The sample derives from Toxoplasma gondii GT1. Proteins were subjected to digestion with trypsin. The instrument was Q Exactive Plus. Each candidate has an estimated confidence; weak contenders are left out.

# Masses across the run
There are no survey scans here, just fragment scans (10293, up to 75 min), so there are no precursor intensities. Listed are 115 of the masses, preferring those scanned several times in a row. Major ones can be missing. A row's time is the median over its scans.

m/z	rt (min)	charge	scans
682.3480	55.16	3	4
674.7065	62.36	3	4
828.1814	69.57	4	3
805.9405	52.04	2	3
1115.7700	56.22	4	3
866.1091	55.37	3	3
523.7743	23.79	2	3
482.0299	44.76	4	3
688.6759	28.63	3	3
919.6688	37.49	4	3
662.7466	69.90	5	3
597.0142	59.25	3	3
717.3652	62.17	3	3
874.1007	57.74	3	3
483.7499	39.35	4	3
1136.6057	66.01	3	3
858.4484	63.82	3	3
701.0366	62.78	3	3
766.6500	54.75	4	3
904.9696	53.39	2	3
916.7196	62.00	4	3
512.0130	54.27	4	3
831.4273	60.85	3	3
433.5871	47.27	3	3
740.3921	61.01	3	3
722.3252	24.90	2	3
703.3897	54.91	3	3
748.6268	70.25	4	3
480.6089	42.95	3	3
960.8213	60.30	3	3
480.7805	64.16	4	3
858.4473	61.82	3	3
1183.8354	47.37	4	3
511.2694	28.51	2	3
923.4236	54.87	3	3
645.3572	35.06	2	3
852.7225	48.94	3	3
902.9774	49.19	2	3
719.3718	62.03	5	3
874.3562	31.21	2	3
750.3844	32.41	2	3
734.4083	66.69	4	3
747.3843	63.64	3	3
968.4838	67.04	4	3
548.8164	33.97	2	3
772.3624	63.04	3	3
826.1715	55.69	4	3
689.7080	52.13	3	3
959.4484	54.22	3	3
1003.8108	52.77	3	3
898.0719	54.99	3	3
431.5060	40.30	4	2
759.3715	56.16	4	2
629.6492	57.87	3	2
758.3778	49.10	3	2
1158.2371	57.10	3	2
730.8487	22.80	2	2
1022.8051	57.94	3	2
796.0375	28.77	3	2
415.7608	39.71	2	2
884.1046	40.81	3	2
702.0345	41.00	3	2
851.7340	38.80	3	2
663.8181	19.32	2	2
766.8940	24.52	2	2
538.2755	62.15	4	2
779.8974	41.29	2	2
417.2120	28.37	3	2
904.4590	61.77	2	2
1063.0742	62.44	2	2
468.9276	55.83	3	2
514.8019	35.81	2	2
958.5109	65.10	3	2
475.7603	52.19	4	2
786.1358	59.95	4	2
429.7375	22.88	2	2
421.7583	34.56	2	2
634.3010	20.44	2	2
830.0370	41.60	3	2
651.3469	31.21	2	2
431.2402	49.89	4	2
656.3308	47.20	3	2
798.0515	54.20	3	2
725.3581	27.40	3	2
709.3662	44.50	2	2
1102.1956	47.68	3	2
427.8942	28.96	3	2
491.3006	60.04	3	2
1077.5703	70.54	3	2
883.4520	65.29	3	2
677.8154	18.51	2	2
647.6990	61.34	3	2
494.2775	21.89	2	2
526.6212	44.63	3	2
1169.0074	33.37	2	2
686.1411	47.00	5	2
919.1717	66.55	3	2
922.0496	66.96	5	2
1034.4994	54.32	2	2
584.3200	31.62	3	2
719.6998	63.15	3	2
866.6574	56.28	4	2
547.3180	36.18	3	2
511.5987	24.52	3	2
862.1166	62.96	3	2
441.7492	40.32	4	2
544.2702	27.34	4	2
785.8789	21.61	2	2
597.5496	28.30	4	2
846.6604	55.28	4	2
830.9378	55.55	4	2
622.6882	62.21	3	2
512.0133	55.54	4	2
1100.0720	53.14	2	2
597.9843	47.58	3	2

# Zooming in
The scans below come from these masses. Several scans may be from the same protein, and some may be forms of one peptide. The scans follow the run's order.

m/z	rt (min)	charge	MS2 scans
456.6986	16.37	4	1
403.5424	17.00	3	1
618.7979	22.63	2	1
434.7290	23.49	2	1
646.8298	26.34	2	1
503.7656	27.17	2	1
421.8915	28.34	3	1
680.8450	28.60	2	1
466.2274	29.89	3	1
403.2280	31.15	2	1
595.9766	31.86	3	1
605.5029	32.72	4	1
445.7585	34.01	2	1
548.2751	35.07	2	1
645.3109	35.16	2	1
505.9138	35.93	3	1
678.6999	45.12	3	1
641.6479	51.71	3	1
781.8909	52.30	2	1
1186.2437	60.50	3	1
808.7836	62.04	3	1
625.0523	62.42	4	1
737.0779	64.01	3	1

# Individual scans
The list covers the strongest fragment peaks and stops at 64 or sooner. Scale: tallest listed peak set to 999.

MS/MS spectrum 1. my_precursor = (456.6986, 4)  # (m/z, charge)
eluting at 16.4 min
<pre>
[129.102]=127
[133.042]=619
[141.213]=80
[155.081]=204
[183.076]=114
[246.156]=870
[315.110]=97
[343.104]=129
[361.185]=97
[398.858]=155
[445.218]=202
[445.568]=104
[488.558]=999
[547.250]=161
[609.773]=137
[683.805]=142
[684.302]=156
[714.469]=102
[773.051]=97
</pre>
Interpretation: EAC[Carbamidomethyl]PGDERGPAHADDAR [highly likely, 90%]
Source protein: Uncharacterized protein (TGGT1_221690, S7UKA8)
Annotated peaks: 133.042 C(cam) immonium, 155.081 internal PG, 183.076 b2-H2O, 246.156 y2, 315.110 internal C[Carbamidomethyl]PG, 343.104 b3-H2O, 361.185 y3, 398.858 y11+++, 488.558 y14+++, 547.250 y5, 683.805 y13++, 684.302 y6

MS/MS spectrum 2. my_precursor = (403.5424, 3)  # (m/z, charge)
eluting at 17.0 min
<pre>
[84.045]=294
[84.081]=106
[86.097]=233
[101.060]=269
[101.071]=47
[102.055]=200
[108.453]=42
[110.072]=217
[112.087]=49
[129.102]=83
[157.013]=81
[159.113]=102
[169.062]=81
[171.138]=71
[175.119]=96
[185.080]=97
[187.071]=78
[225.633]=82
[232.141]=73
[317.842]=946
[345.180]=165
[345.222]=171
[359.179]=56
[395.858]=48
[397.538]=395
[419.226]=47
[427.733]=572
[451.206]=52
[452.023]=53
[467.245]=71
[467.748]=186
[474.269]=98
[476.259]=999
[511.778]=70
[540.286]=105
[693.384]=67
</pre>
Interpretation: EGAPSRHELGR [almost certain, 99%]
Source protein: valine--tRNA ligase (TGGT1_253290, S7W1N6)
Annotated peaks: 84.045 E-H2O immonium, 86.097 L/I immonium, 102.055 a1, 110.072 H immonium, 112.087 R-NH3 immonium, 169.062 b2-H2O, 175.119 y1, 187.071 b2, 232.141 y2, 317.842 y8+++, 345.222 y3, 359.179 b7-H2O++, 397.538 precursor-H2O+++, 419.226 y7-NH3++, 427.733 y7++, 467.748 y8-NH3++, 474.269 y4, 476.259 y8++, 511.778 y9++, 540.286 y10++

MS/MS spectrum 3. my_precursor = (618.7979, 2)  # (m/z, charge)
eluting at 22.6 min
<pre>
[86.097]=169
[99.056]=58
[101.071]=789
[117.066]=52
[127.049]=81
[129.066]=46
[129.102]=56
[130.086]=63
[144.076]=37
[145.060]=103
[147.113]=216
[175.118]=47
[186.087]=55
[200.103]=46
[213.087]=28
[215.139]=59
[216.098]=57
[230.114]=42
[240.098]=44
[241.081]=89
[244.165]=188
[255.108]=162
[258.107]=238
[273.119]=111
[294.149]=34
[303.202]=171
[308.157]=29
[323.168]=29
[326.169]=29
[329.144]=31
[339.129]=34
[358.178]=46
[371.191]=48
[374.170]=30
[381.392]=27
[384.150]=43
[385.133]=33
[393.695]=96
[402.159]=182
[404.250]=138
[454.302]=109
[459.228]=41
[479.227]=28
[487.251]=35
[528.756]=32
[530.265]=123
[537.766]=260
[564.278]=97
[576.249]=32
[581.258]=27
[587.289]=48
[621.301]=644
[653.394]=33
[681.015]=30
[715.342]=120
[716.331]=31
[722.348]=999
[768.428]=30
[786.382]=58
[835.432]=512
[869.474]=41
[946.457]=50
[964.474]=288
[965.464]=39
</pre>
Interpretation: GSQELTGC[Carbamidomethyl]TGVK [almost certain, 99%]
Source protein: valine--tRNA ligase (TGGT1_253290, S7W1N6)
Annotated peaks: 86.097 L/I immonium, 101.071 Q immonium, 117.066 a2, 127.049 b2-H2O, 129.102 y1-H2O, 130.086 y1-NH3, 145.060 b2, 147.113 y1, 215.139 internal LT, 216.098 internal SQ, 230.114 internal QE-CO, 240.098 internal QE-H2O, 255.108 b3-H2O, 258.107 internal QE, 273.119 b3, 303.202 y3, 371.191 internal QEL, 384.150 b4-H2O, 385.133 b4-NH3, 402.159 b4, 404.250 y4, 537.766 y10-H2O++, 564.278 y5, 621.301 y6, 722.348 y7, 835.432 y8, 946.457 y9-H2O, 964.474 y9
Likely also present: RGSSAAGQAAQTDAQPLPK, 3+, precursor 618.65. Ions: 244.165 y2, 454.302 y4, 459.228 b5, 530.265 b6, 587.289 b7, 653.394 y6, 715.342 b8, 768.428 y7, 786.382 b9, 869.474 y8

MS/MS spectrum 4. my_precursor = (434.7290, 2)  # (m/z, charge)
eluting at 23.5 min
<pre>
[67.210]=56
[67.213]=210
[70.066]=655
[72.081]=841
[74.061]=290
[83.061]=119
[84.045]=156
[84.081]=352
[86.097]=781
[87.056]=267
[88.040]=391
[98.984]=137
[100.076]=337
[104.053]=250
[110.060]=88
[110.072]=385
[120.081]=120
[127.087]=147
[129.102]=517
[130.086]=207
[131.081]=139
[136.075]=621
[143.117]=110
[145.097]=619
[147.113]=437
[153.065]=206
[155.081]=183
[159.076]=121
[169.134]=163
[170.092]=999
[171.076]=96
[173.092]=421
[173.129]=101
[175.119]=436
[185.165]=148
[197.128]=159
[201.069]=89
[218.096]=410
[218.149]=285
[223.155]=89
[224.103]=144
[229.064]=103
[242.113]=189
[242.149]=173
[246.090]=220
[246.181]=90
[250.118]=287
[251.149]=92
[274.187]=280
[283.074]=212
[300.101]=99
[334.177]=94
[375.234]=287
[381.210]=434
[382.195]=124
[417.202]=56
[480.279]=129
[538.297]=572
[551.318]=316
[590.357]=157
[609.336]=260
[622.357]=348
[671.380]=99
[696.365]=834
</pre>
Interpretation: ATSAYSLR [almost certain, 99%]
Source protein: Cathepsin B (TGGT1_249670, S7W8W7)
Annotated peaks: 74.061 T immonium, 86.097 L/I immonium, 136.075 Y immonium, 145.097 a2, 155.081 b2-H2O, 173.092 b2, 175.119 y1, 242.113 b3-H2O, 375.234 y3, 538.297 y4, 609.336 y5, 696.365 y6

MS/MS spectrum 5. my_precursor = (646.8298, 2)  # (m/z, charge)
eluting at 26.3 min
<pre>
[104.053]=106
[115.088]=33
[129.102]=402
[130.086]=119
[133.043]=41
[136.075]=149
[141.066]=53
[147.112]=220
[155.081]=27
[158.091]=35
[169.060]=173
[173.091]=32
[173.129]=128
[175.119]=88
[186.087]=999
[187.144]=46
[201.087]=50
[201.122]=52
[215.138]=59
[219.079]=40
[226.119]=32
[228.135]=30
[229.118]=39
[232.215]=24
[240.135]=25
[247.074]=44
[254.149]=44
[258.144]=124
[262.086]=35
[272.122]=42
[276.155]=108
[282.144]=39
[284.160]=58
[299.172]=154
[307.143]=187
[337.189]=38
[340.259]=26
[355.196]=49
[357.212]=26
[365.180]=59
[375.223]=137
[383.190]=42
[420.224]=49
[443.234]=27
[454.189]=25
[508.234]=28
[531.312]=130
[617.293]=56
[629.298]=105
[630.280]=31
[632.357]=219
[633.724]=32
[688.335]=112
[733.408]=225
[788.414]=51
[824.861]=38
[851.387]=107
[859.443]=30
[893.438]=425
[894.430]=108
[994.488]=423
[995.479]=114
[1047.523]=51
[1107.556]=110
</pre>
Interpretation: ANLTC[Carbamidomethyl]TTGVVEK [almost certain, 99%]
Source protein: Probable ATP-dependent 6-phosphofructokinase (TGGT1_240890, S7W0F4)
Annotated peaks: 129.102 y1-H2O, 130.086 y1-NH3, 133.043 C(cam) immonium, 147.112 y1, 158.091 a2, 169.060 b2-NH3, 186.087 b2, 187.144 internal LT-CO, 201.122 internal VE-CO, 215.138 internal LT, 228.135 internal NL, 229.118 internal VE, 258.144 y2-H2O, 262.086 internal TC[Carbamidomethyl], 276.155 y2, 282.144 b3-NH3, 299.172 b3, 357.212 y3-H2O, 375.223 y3, 383.190 b4-NH3, 531.312 y5, 632.357 y6, 733.408 y7, 893.438 y8, 994.488 y9, 1107.556 y10

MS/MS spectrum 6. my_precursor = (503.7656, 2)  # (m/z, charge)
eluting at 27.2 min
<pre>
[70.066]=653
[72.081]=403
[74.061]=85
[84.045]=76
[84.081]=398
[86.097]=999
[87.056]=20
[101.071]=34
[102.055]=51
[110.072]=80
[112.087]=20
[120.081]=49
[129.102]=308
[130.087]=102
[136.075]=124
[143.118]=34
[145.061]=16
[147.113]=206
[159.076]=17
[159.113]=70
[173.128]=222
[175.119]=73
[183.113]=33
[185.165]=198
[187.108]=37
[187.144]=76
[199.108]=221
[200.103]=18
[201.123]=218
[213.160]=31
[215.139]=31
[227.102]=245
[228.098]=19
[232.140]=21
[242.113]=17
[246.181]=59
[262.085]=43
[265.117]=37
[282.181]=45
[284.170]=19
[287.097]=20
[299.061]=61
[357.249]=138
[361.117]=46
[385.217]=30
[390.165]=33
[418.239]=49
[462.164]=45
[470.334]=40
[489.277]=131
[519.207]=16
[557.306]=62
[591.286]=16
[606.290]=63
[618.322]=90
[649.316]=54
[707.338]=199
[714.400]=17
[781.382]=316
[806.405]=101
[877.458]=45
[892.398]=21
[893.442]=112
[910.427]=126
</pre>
Interpretation: LSVTC[Carbamidomethyl]AEVK [almost certain, 99%]
Source protein: valine--tRNA ligase (TGGT1_253290, S7W1N6)
Annotated peaks: 72.081 V immonium, 74.061 T immonium, 84.045 E-H2O immonium, 84.081 K-NH3 immonium, 86.097 L/I immonium, 102.055 E immonium, 129.102 y1-H2O, 130.087 y1-NH3, 147.113 y1, 173.128 a2, 183.113 b2-H2O, 201.123 b2, 246.181 y2, 282.181 b3-H2O, 361.117 internal C[Carbamidomethyl]AE, 462.164 internal TC[Carbamidomethyl]AE, 606.290 y5, 707.338 y6, 806.405 y7, 893.442 y8

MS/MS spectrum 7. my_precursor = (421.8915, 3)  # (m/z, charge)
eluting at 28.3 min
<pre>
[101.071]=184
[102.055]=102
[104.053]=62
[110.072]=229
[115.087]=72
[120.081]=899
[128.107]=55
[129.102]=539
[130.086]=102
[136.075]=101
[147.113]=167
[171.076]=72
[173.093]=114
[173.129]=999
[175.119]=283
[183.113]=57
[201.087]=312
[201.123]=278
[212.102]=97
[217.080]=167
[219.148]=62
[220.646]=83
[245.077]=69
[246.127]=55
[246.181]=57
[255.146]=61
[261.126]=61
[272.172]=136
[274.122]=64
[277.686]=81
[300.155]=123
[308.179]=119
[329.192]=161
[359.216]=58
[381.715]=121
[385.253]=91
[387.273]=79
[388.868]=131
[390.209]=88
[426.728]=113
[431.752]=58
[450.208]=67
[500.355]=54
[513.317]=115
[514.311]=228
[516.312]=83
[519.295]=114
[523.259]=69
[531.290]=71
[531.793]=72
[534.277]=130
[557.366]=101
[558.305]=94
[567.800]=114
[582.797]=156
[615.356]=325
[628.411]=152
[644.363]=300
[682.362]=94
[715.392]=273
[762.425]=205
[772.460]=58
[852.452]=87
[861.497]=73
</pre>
Interpretation: VPNTHAMQLPR [almost certain, 99%]
Source protein: valine--tRNA ligase (TGGT1_253290, S7W1N6)
Annotated peaks: 101.071 Q immonium, 104.053 M immonium, 110.072 H immonium, 175.119 y1, 255.146 y2-NH3, 272.172 y2, 385.253 y3, 388.868 y10+++, 426.728 y7++, 450.208 internal PNTH, 513.317 y4, 534.277 y9++, 582.797 y10++, 644.363 y5, 715.392 y6, 852.452 y7

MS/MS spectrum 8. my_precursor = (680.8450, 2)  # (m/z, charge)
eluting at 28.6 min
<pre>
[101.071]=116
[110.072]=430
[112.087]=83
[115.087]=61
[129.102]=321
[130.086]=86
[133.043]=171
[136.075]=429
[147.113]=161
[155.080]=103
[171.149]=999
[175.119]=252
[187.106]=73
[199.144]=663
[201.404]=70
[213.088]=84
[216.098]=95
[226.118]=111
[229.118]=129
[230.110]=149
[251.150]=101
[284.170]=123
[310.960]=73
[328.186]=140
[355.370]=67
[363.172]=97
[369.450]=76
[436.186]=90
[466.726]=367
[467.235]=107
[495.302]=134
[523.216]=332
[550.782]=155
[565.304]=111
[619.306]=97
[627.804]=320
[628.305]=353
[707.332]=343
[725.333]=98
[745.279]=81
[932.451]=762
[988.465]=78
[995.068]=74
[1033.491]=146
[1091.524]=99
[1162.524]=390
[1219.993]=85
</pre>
Interpretation: VVETPQALSC[Carbamidomethyl]EK [almost certain, 99%]
Source protein: Uncharacterized protein (TGGT1_221690, S7UKA8)
Annotated peaks: 101.071 Q immonium, 129.102 y1-H2O, 130.086 y1-NH3, 133.043 C(cam) immonium, 147.113 y1, 171.149 a2, 199.144 b2, 226.118 internal PQ, 229.118 internal VE, 328.186 b3, 436.186 y3, 466.726 y8++, 523.216 y4, 707.332 y6, 932.451 y8, 1033.491 y9, 1162.524 y10

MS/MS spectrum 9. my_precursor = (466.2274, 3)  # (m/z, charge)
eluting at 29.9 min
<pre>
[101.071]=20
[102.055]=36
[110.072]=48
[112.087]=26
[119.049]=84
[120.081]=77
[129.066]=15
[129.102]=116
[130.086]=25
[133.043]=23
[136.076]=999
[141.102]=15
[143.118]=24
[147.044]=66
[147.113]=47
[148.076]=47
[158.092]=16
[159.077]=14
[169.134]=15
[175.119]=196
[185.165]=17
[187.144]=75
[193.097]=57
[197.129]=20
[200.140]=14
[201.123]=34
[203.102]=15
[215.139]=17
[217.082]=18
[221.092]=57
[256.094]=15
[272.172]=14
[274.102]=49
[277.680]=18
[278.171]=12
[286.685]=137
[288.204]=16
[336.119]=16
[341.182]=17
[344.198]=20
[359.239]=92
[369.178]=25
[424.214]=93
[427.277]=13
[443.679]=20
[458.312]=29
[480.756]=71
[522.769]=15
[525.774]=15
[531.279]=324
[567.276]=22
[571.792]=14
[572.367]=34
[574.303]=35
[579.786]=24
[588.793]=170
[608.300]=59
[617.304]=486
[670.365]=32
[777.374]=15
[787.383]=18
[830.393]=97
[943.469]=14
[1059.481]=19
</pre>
Interpretation: YGDTIC[Carbamidomethyl]DQLRR [almost certain, 99%]
Source protein: valine--tRNA ligase (TGGT1_253290, S7W1N6)
Annotated peaks: 101.071 Q immonium, 112.087 R-NH3 immonium, 133.043 C(cam) immonium, 136.076 Y immonium, 158.092 y1-NH3, 175.119 y1, 187.144 internal TI-CO, 193.097 a2, 197.129 internal TI-H2O, 215.139 internal TI, 217.082 internal DT, 221.092 b2, 256.094 internal GDT-H2O, 274.102 internal GDT, 278.171 y4-NH3++, 286.685 y4++, 336.119 b3, 344.198 y5++, 424.214 y6++, 427.277 y3-NH3, 480.756 y7++, 522.769 y8-NH3++, 531.279 y8++, 572.367 y4, 579.786 y9-H2O++, 588.793 y9++, 608.300 y10-H2O++, 617.304 y10++, 670.365 y5-NH3, 830.393 y6-NH3, 943.469 y7-NH3

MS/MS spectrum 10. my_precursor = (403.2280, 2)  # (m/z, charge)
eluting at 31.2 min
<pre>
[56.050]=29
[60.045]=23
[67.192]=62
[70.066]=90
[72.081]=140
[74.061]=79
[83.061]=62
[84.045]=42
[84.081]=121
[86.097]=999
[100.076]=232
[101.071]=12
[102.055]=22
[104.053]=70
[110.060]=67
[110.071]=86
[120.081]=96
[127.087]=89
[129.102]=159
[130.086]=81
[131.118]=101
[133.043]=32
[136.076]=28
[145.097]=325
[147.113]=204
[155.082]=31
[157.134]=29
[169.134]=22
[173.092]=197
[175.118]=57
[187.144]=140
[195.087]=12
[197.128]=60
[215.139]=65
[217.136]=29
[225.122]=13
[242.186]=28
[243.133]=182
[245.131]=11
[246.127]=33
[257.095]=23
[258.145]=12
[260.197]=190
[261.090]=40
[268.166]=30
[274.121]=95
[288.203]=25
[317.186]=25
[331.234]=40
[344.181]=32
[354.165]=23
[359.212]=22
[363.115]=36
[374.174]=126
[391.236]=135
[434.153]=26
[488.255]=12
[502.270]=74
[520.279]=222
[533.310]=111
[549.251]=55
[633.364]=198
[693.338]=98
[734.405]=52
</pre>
Interpretation: ATIEMLK [almost certain, 99%]
Source protein: Ribosomal protein RPL7 (TGGT1_314810, A0A125YUF5)
Annotated peaks: 74.061 T immonium, 84.045 E-H2O immonium, 84.081 K-NH3 immonium, 86.097 L/I immonium, 102.055 E immonium, 104.053 M immonium, 129.102 y1-H2O, 130.086 y1-NH3, 145.097 a2, 147.113 y1, 155.082 b2-H2O, 173.092 b2, 187.144 internal TI-CO, 197.128 internal TI-H2O, 215.139 internal TI, 217.136 internal ML-CO, 225.122 internal IE-H2O, 242.186 y2-H2O, 243.133 internal IE, 245.131 internal ML, 260.197 y2, 261.090 internal EM, 268.166 b3-H2O, 317.186 y5++, 344.181 internal TIE, 374.174 internal IEM, 391.236 y3, 502.270 y4-H2O, 520.279 y4, 633.364 y5, 734.405 y6

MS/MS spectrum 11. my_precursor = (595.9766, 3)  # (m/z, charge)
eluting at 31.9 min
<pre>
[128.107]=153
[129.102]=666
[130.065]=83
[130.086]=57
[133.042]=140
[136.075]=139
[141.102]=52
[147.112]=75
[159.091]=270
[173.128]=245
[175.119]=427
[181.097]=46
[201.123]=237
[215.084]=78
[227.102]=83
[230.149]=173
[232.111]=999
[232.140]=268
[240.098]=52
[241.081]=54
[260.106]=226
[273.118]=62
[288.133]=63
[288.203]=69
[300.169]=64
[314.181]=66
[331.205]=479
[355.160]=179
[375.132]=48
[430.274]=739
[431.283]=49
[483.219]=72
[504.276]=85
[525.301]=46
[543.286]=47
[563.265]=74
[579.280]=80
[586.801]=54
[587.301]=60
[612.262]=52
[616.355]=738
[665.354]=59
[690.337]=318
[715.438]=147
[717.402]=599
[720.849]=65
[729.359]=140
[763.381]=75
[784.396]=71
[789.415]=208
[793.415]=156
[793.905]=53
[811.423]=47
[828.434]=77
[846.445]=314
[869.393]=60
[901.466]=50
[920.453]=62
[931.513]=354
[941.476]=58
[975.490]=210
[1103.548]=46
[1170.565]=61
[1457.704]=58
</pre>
Interpretation: VTKPEQQEETWVVGR [almost certain, 99%]
Source protein: valine--tRNA ligase (TGGT1_253290, S7W1N6)
Annotated peaks: 159.091 W immonium, 173.128 a2, 175.119 y1, 201.123 b2, 227.102 internal PE, 230.149 internal TK, 232.140 y2, 288.133 internal TW, 300.169 y5-NH3++, 314.181 y3-NH3, 331.205 y3, 355.160 internal PEQ, 430.274 y4, 483.219 internal PEQQ, 612.262 internal PEQQE, 616.355 y5, 665.354 b6-H2O, 717.402 y6, 720.849 y12-NH3++, 729.359 y12++, 784.396 y13-H2O++, 811.423 b7, 828.434 y7-H2O, 846.445 y7, 975.490 y8, 1103.548 y9, 1170.565 b10, 1457.704 y12

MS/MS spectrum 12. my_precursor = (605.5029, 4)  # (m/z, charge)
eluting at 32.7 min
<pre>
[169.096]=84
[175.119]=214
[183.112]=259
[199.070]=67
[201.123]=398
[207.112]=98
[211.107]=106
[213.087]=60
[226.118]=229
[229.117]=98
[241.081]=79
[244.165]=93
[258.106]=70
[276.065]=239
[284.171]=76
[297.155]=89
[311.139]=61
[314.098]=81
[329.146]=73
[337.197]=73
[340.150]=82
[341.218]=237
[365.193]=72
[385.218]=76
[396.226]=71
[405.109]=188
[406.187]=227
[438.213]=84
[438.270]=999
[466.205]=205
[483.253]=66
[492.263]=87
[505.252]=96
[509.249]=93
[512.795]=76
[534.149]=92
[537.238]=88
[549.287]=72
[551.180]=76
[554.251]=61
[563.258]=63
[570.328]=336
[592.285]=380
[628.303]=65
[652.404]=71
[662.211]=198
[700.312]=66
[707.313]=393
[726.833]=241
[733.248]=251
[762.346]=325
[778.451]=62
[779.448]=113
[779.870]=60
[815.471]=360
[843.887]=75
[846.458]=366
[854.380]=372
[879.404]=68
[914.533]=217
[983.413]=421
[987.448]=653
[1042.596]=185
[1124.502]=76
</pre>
Interpretation: DC[Carbamidomethyl]EEQAYADNVHPFDQDTHK [almost certain, 99%]
Source protein: Cathepsin B (TGGT1_249670, S7W8W7)
Annotated peaks: 276.065 b2, 284.171 y2, 329.146 internal EQA, 385.218 y3, 405.109 b3, 466.205 internal DNVH, 534.149 b4, 554.251 y9-NH3++, 628.303 y5, 662.211 b5, 726.833 y12++, 733.248 b6, 762.346 y13++, 843.887 y14++, 879.404 y15++, 987.448 y8, 1124.502 y9

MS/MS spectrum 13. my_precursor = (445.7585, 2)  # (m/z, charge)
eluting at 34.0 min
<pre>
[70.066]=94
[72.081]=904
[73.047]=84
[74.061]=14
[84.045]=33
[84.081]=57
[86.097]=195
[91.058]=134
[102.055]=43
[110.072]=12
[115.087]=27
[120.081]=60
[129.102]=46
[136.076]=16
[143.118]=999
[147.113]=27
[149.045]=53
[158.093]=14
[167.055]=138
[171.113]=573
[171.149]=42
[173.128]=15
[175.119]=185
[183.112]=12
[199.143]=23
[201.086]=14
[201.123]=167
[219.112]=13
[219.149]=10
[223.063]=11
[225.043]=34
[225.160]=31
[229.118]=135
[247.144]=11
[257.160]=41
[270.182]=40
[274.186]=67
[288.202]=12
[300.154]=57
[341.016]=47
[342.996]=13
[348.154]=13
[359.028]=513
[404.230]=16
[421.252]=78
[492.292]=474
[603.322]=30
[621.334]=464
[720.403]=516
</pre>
Interpretation: AVVEAFVR [almost certain, 99%]
Source protein: valine--tRNA ligase (TGGT1_253290, S7W1N6)
Annotated peaks: 72.081 V immonium, 84.045 E-H2O immonium, 102.055 E immonium, 120.081 F immonium, 143.118 a2, 158.093 y1-NH3, 171.113 b2, 171.149 internal VV-CO, 175.119 y1, 199.143 internal VV, 201.086 internal EA, 201.123 internal VE-CO, 219.112 internal AF, 219.149 internal FV-CO, 229.118 internal VE, 247.144 internal FV, 257.160 y2-NH3, 270.182 b3, 274.186 y2, 300.154 internal VEA, 348.154 internal EAF, 404.230 y3-NH3, 421.252 y3, 492.292 y4, 603.322 y5-H2O, 621.334 y5, 720.403 y6

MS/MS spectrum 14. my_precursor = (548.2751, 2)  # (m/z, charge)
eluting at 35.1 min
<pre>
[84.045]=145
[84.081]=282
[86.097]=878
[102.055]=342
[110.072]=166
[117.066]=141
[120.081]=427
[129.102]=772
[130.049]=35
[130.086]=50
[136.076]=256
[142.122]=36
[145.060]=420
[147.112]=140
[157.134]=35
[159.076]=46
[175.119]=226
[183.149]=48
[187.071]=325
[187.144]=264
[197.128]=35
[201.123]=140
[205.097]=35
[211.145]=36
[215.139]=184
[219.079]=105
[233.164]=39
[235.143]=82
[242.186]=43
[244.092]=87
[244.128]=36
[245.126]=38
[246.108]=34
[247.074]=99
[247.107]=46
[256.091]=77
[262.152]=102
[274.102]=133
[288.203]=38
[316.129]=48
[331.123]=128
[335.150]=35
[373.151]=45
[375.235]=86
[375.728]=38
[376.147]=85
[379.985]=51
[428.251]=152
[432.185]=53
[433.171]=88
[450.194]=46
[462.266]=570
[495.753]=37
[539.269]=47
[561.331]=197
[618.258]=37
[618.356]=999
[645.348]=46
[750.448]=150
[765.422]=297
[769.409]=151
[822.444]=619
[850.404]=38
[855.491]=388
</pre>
Interpretation: SGEGFGVSLSR [almost certain, 99%]
Source protein: Probable ATP-dependent 6-phosphofructokinase (TGGT1_240890, S7W0F4)
Annotated peaks: 84.045 E-H2O immonium, 86.097 L/I immonium, 102.055 E immonium, 117.066 a2, 120.081 F immonium, 145.060 b2, 159.076 internal GE-CO, 175.119 y1, 187.071 internal GE, 201.123 internal SL, 205.097 internal GF, 244.092 internal GEG, 244.128 internal GVS, 245.126 y2-NH3, 246.108 a3, 256.091 b3-H2O, 262.152 y2, 274.102 b3, 331.123 b4, 375.235 y3, 462.266 y4, 495.753 y10-H2O++, 539.269 precursor-H2O++, 561.331 y5, 618.356 y6, 765.422 y7, 822.444 y8

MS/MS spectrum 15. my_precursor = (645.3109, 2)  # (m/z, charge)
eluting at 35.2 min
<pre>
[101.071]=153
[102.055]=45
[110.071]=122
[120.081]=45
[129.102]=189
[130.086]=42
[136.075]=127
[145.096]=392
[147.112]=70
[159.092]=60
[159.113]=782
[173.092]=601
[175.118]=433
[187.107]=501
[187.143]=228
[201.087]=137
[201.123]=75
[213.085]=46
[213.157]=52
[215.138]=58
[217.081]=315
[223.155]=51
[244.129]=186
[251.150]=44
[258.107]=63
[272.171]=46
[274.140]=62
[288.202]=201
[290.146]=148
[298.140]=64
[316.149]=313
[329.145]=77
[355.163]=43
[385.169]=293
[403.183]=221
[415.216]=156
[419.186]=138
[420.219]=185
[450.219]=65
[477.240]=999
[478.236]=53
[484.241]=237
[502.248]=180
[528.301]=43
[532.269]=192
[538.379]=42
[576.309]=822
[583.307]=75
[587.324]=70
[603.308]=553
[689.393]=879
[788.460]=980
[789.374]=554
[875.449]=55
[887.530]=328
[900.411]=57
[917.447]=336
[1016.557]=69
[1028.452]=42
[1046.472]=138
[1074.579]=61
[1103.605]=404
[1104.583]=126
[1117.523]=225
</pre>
Interpretation: TAAEQWALEDR [almost certain, 99%]
Source protein: Probable ATP-dependent 6-phosphofructokinase (TGGT1_240890, S7W0F4)
Annotated peaks: 101.071 Q immonium, 102.055 E immonium, 145.096 a2, 159.092 W immonium, 173.092 b2, 175.118 y1, 244.129 b3, 290.146 y2, 329.145 internal AEQ, 355.163 b4-H2O, 419.186 y3, 450.219 y7-H2O++, 532.269 y4, 603.308 y5, 789.374 y6, 900.411 y7-NH3, 917.447 y7, 1046.472 y8, 1117.523 y9
Likely also present: SVSEVVLVGGSTR, 2+, precursor 645.36. Ions: 187.107 b2, 274.140 b3, 403.183 b4, 420.219 y4, 477.240 y5, 502.248 b5, 576.309 y6, 689.393 y7, 788.460 y8, 887.530 y9, 1103.605 y11

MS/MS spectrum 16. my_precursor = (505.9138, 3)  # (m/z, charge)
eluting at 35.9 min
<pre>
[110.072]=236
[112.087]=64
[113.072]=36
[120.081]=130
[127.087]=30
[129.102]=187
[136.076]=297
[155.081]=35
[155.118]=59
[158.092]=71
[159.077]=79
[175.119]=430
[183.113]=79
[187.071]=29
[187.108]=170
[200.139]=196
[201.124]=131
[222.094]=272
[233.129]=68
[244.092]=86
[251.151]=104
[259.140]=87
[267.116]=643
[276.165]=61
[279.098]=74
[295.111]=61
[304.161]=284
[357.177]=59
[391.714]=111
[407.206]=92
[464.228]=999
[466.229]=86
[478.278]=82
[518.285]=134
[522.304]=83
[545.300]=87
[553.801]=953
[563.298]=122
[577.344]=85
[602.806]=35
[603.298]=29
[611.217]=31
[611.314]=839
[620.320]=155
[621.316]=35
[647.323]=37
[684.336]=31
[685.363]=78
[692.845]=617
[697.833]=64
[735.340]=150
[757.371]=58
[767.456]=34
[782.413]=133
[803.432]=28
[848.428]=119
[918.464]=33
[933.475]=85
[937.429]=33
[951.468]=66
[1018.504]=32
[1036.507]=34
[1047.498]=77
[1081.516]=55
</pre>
Interpretation: MYDAGLIYREER [almost certain, 99%]
Source protein: valine--tRNA ligase (TGGT1_253290, S7W1N6)
Annotated peaks: 112.087 R-NH3 immonium, 136.076 Y immonium, 158.092 y1-NH3, 159.077 internal DA-CO, 175.119 y1, 187.071 internal DA, 244.092 internal DAG, 267.116 a2, 279.098 internal YD, 295.111 b2, 304.161 y2, 357.177 internal DAGL, 518.285 y8++, 553.801 y9++, 602.806 y10-NH3++, 611.314 y10++, 684.336 y11-NH3++, 692.845 y11++, 735.340 y5-NH3, 848.428 y6-NH3

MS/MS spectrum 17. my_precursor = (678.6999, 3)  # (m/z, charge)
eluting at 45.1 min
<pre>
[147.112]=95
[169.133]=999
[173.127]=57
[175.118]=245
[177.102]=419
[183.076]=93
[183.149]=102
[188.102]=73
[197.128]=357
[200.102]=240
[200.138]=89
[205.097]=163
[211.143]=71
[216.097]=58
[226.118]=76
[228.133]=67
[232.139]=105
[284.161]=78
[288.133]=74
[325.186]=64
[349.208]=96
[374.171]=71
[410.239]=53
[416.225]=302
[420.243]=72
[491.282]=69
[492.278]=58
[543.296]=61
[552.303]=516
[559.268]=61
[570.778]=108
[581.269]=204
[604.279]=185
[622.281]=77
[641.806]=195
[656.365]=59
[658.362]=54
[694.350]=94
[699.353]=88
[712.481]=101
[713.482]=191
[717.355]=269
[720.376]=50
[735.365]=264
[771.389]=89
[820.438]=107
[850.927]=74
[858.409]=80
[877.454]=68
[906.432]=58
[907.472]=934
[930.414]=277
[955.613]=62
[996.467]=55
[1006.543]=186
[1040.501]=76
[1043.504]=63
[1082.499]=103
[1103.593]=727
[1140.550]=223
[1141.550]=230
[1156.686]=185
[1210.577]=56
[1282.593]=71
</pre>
Interpretation: QVYSGSLPVPVSSELAATTK [almost certain, 99%]
Source protein: valine--tRNA ligase (TGGT1_253290, S7W1N6)
Annotated peaks: 147.112 y1, 200.138 a2, 228.133 b2, 284.161 internal PVS, 349.208 y3, 374.171 b3-NH3, 420.243 y4, 491.282 y5, 543.296 y11-H2O++, 552.303 y11++, 622.281 b6, 717.355 b7-H2O, 735.365 b7, 820.438 y8, 907.472 y9, 1006.543 y10, 1103.593 y11

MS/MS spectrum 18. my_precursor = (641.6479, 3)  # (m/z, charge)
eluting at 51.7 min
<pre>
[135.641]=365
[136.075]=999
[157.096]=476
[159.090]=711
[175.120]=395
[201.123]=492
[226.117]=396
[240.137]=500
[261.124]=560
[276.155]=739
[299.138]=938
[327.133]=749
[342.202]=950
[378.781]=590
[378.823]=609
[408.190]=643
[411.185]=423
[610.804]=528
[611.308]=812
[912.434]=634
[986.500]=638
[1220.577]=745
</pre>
Interpretation: VGSSVSWPHFSFTLDEK [highly likely, 90%]
Source protein: valine--tRNA ligase (TGGT1_253290, S7W1N6)
Annotated peaks: 157.096 b2, 159.090 W immonium, 226.117 b3-H2O, 276.155 y2, 610.804 y10++, 912.434 y16++, 986.500 y8, 1220.577 y10

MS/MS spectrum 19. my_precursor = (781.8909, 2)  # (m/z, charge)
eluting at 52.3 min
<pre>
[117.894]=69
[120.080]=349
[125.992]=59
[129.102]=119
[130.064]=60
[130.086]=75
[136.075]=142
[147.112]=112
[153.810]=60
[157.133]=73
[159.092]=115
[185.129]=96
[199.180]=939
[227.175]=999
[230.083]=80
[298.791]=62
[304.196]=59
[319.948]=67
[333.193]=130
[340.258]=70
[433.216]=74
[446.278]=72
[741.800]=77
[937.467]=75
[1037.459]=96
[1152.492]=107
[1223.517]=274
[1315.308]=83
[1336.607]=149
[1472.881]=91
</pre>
Interpretation: LLLADSEDMELWK [almost certain, 99%]
Source protein: Cathepsin B (TGGT1_249670, S7W8W7)
Annotated peaks: 129.102 y1-H2O, 130.086 y1-NH3, 147.112 y1, 157.133 internal LA-CO, 159.092 W immonium, 185.129 internal LA, 199.180 a2, 227.175 b2, 333.193 y2, 340.258 b3, 446.278 y3, 1037.459 y8, 1152.492 y9, 1223.517 y10, 1336.607 y11

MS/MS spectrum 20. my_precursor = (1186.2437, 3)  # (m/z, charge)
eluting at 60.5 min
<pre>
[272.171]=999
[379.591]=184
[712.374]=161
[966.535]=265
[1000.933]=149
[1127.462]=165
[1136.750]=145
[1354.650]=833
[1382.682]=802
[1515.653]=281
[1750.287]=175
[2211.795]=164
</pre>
Interpretation: VPGPIQFAGVTADEPC[Carbamidomethyl]YAVMVPSAEDLLAGNDPR [about even, 60%]
Source protein: Probable ATP-dependent 6-phosphofructokinase (TGGT1_240890, S7W0F4), if the peptide is right
Annotated peaks: 272.171 y2, 966.535 b10, 1354.650 y13, 1382.682 b14

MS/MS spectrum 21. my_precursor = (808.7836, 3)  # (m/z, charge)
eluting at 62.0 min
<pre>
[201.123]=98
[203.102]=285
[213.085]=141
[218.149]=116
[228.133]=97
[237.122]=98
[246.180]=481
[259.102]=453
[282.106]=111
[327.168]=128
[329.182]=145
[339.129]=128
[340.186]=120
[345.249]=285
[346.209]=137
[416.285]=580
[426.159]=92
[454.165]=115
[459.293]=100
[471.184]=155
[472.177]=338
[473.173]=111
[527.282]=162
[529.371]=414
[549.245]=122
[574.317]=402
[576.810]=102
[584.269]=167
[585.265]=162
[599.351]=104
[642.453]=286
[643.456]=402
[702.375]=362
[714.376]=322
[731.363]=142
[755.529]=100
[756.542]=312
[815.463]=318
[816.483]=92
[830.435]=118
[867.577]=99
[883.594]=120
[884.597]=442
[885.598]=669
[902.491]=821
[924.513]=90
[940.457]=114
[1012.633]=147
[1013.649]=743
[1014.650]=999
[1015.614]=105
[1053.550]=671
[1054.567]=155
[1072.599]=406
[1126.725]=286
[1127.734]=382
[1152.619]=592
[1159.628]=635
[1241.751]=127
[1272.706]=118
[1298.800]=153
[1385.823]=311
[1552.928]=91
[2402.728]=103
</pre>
Interpretation: SKGNVIDPLEVISGISLQDLQAK [almost certain, 99%]
Source protein: valine--tRNA ligase (TGGT1_253290, S7W1N6)
Annotated peaks: 201.123 y2-NH3, 218.149 y2, 329.182 y3-NH3, 340.186 internal PLE, 346.209 y3, 459.293 y4, 527.282 b10++, 574.317 y5, 576.810 b11++, 599.351 b6, 702.375 y6, 714.376 b7, 815.463 y7, 902.491 y8, 924.513 b9, 1053.550 b10, 1072.599 y10, 1152.619 b11, 1159.628 y11, 1272.706 y12

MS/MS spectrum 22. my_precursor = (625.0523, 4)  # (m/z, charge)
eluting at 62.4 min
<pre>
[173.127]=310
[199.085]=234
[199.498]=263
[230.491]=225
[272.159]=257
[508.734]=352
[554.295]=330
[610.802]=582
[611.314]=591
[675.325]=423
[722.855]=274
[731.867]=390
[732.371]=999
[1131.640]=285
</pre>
Interpretation: YGIHGVEDLVHEIYTC[Carbamidomethyl]GPYFK [highly likely, 90%]
Source protein: Ribosomal protein RPL7 (TGGT1_314810, A0A125YUF5)
Annotated peaks: 554.295 y4, 610.802 b11++, 611.314 y5, 675.325 b12++, 722.855 b13-H2O++, 731.867 b13++

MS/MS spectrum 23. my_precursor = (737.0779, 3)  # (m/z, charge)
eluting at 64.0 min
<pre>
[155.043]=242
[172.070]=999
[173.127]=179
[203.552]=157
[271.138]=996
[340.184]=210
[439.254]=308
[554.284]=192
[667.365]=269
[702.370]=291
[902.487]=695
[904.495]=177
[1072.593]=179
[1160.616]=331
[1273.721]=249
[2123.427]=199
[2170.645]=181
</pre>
Against scan 21, the neutral mass is about 215.12 Da lighter. The peaks in common include that scan's y6, y8 and y10.
Interpretation: GNVIDPLEVISGISLQDLQAK [highly likely, 90%]
Source protein: valine--tRNA ligase (TGGT1_253290, S7W1N6)
Annotated peaks: 155.043 b2-NH3, 172.070 b2, 271.138 b3, 340.184 internal PLE, 439.254 internal IDPL, 702.370 y6, 902.487 y8, 904.495 y17-H2O++, 1072.593 y10

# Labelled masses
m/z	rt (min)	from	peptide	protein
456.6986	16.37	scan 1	EAC[Carbamidomethyl]PGDERGPAHADDAR	Uncharacterized protein (S7UKA8)
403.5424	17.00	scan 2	EGAPSRHELGR	valine--tRNA ligase (S7W1N6)
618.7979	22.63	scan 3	GSQELTGC[Carbamidomethyl]TGVK	valine--tRNA ligase (S7W1N6)
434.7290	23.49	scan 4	ATSAYSLR	Cathepsin B (S7W8W7)
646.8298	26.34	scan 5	ANLTC[Carbamidomethyl]TTGVVEK	Probable ATP-dependent 6-phosphofructokinase (S7W0F4)
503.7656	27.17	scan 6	LSVTC[Carbamidomethyl]AEVK	valine--tRNA ligase (S7W1N6)
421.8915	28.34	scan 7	VPNTHAMQLPR	valine--tRNA ligase (S7W1N6)
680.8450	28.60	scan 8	VVETPQALSC[Carbamidomethyl]EK	Uncharacterized protein (S7UKA8)
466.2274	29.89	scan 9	YGDTIC[Carbamidomethyl]DQLRR	valine--tRNA ligase (S7W1N6)
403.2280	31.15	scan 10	ATIEMLK	Ribosomal protein RPL7 (A0A125YUF5)
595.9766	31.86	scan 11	VTKPEQQEETWVVGR	valine--tRNA ligase (S7W1N6)
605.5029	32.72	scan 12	DC[Carbamidomethyl]EEQAYADNVHPFDQDTHK	Cathepsin B (S7W8W7)
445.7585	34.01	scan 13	AVVEAFVR	valine--tRNA ligase (S7W1N6)
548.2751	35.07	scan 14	SGEGFGVSLSR	Probable ATP-dependent 6-phosphofructokinase (S7W0F4)
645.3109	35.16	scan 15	TAAEQWALEDR	Probable ATP-dependent 6-phosphofructokinase (S7W0F4)
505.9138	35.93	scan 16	MYDAGLIYREER	valine--tRNA ligase (S7W1N6)
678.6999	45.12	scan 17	QVYSGSLPVPVSSELAATTK	valine--tRNA ligase (S7W1N6)
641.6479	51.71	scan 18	VGSSVSWPHFSFTLDEK	valine--tRNA ligase (S7W1N6)
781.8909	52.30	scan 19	LLLADSEDMELWK	Cathepsin B (S7W8W7)
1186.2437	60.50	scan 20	VPGPIQFAGVTADEPC[Carbamidomethyl]YAVMVPSAEDLLAGNDPR (uncertain)	Probable ATP-dependent 6-phosphofructokinase (S7W0F4), if the peptide is right
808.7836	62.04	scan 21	SKGNVIDPLEVISGISLQDLQAK	valine--tRNA ligase (S7W1N6)
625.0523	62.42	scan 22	YGIHGVEDLVHEIYTC[Carbamidomethyl]GPYFK	Ribosomal protein RPL7 (A0A125YUF5)
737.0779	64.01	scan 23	GNVIDPLEVISGISLQDLQAK	valine--tRNA ligase (S7W1N6)

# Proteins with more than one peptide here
- Scans 1 and 8: 2 peptides of Uncharacterized protein (TGGT1_221690, S7UKA8). These scans cover residues 227-238 and 1080-1096 of its 1410 residues.
- Scans 2, 3, 6, 7, 9, 11, 13, 16, 17, 18, 21 and 23: 12 peptides of valine--tRNA ligase (TGGT1_253290, S7W1N6). These scans cover residues 99-118, 185-195, 209-236, 240-259, 438-448, 522-536, 645-667, 781-792 and 807-815 of its 1106 residues.
- Scans 4, 12 and 19: 3 peptides of Cathepsin B (TGGT1_249670, S7W8W7). These scans cover residues 123-135 and 413-440 of its 569 residues.
- Scans 5, 14 and 15: 3 peptides of Probable ATP-dependent 6-phosphofructokinase (TGGT1_240890, S7W0F4). These scans cover residues 700-711, 1267-1277 and 1382-1392 of its 1399 residues. Scan 20 may belong here too.
- Scans 10 and 22: 2 peptides of Ribosomal protein RPL7 (TGGT1_314810, A0A125YUF5). These scans cover residues 132-138 and 190-210 of its 258 residues.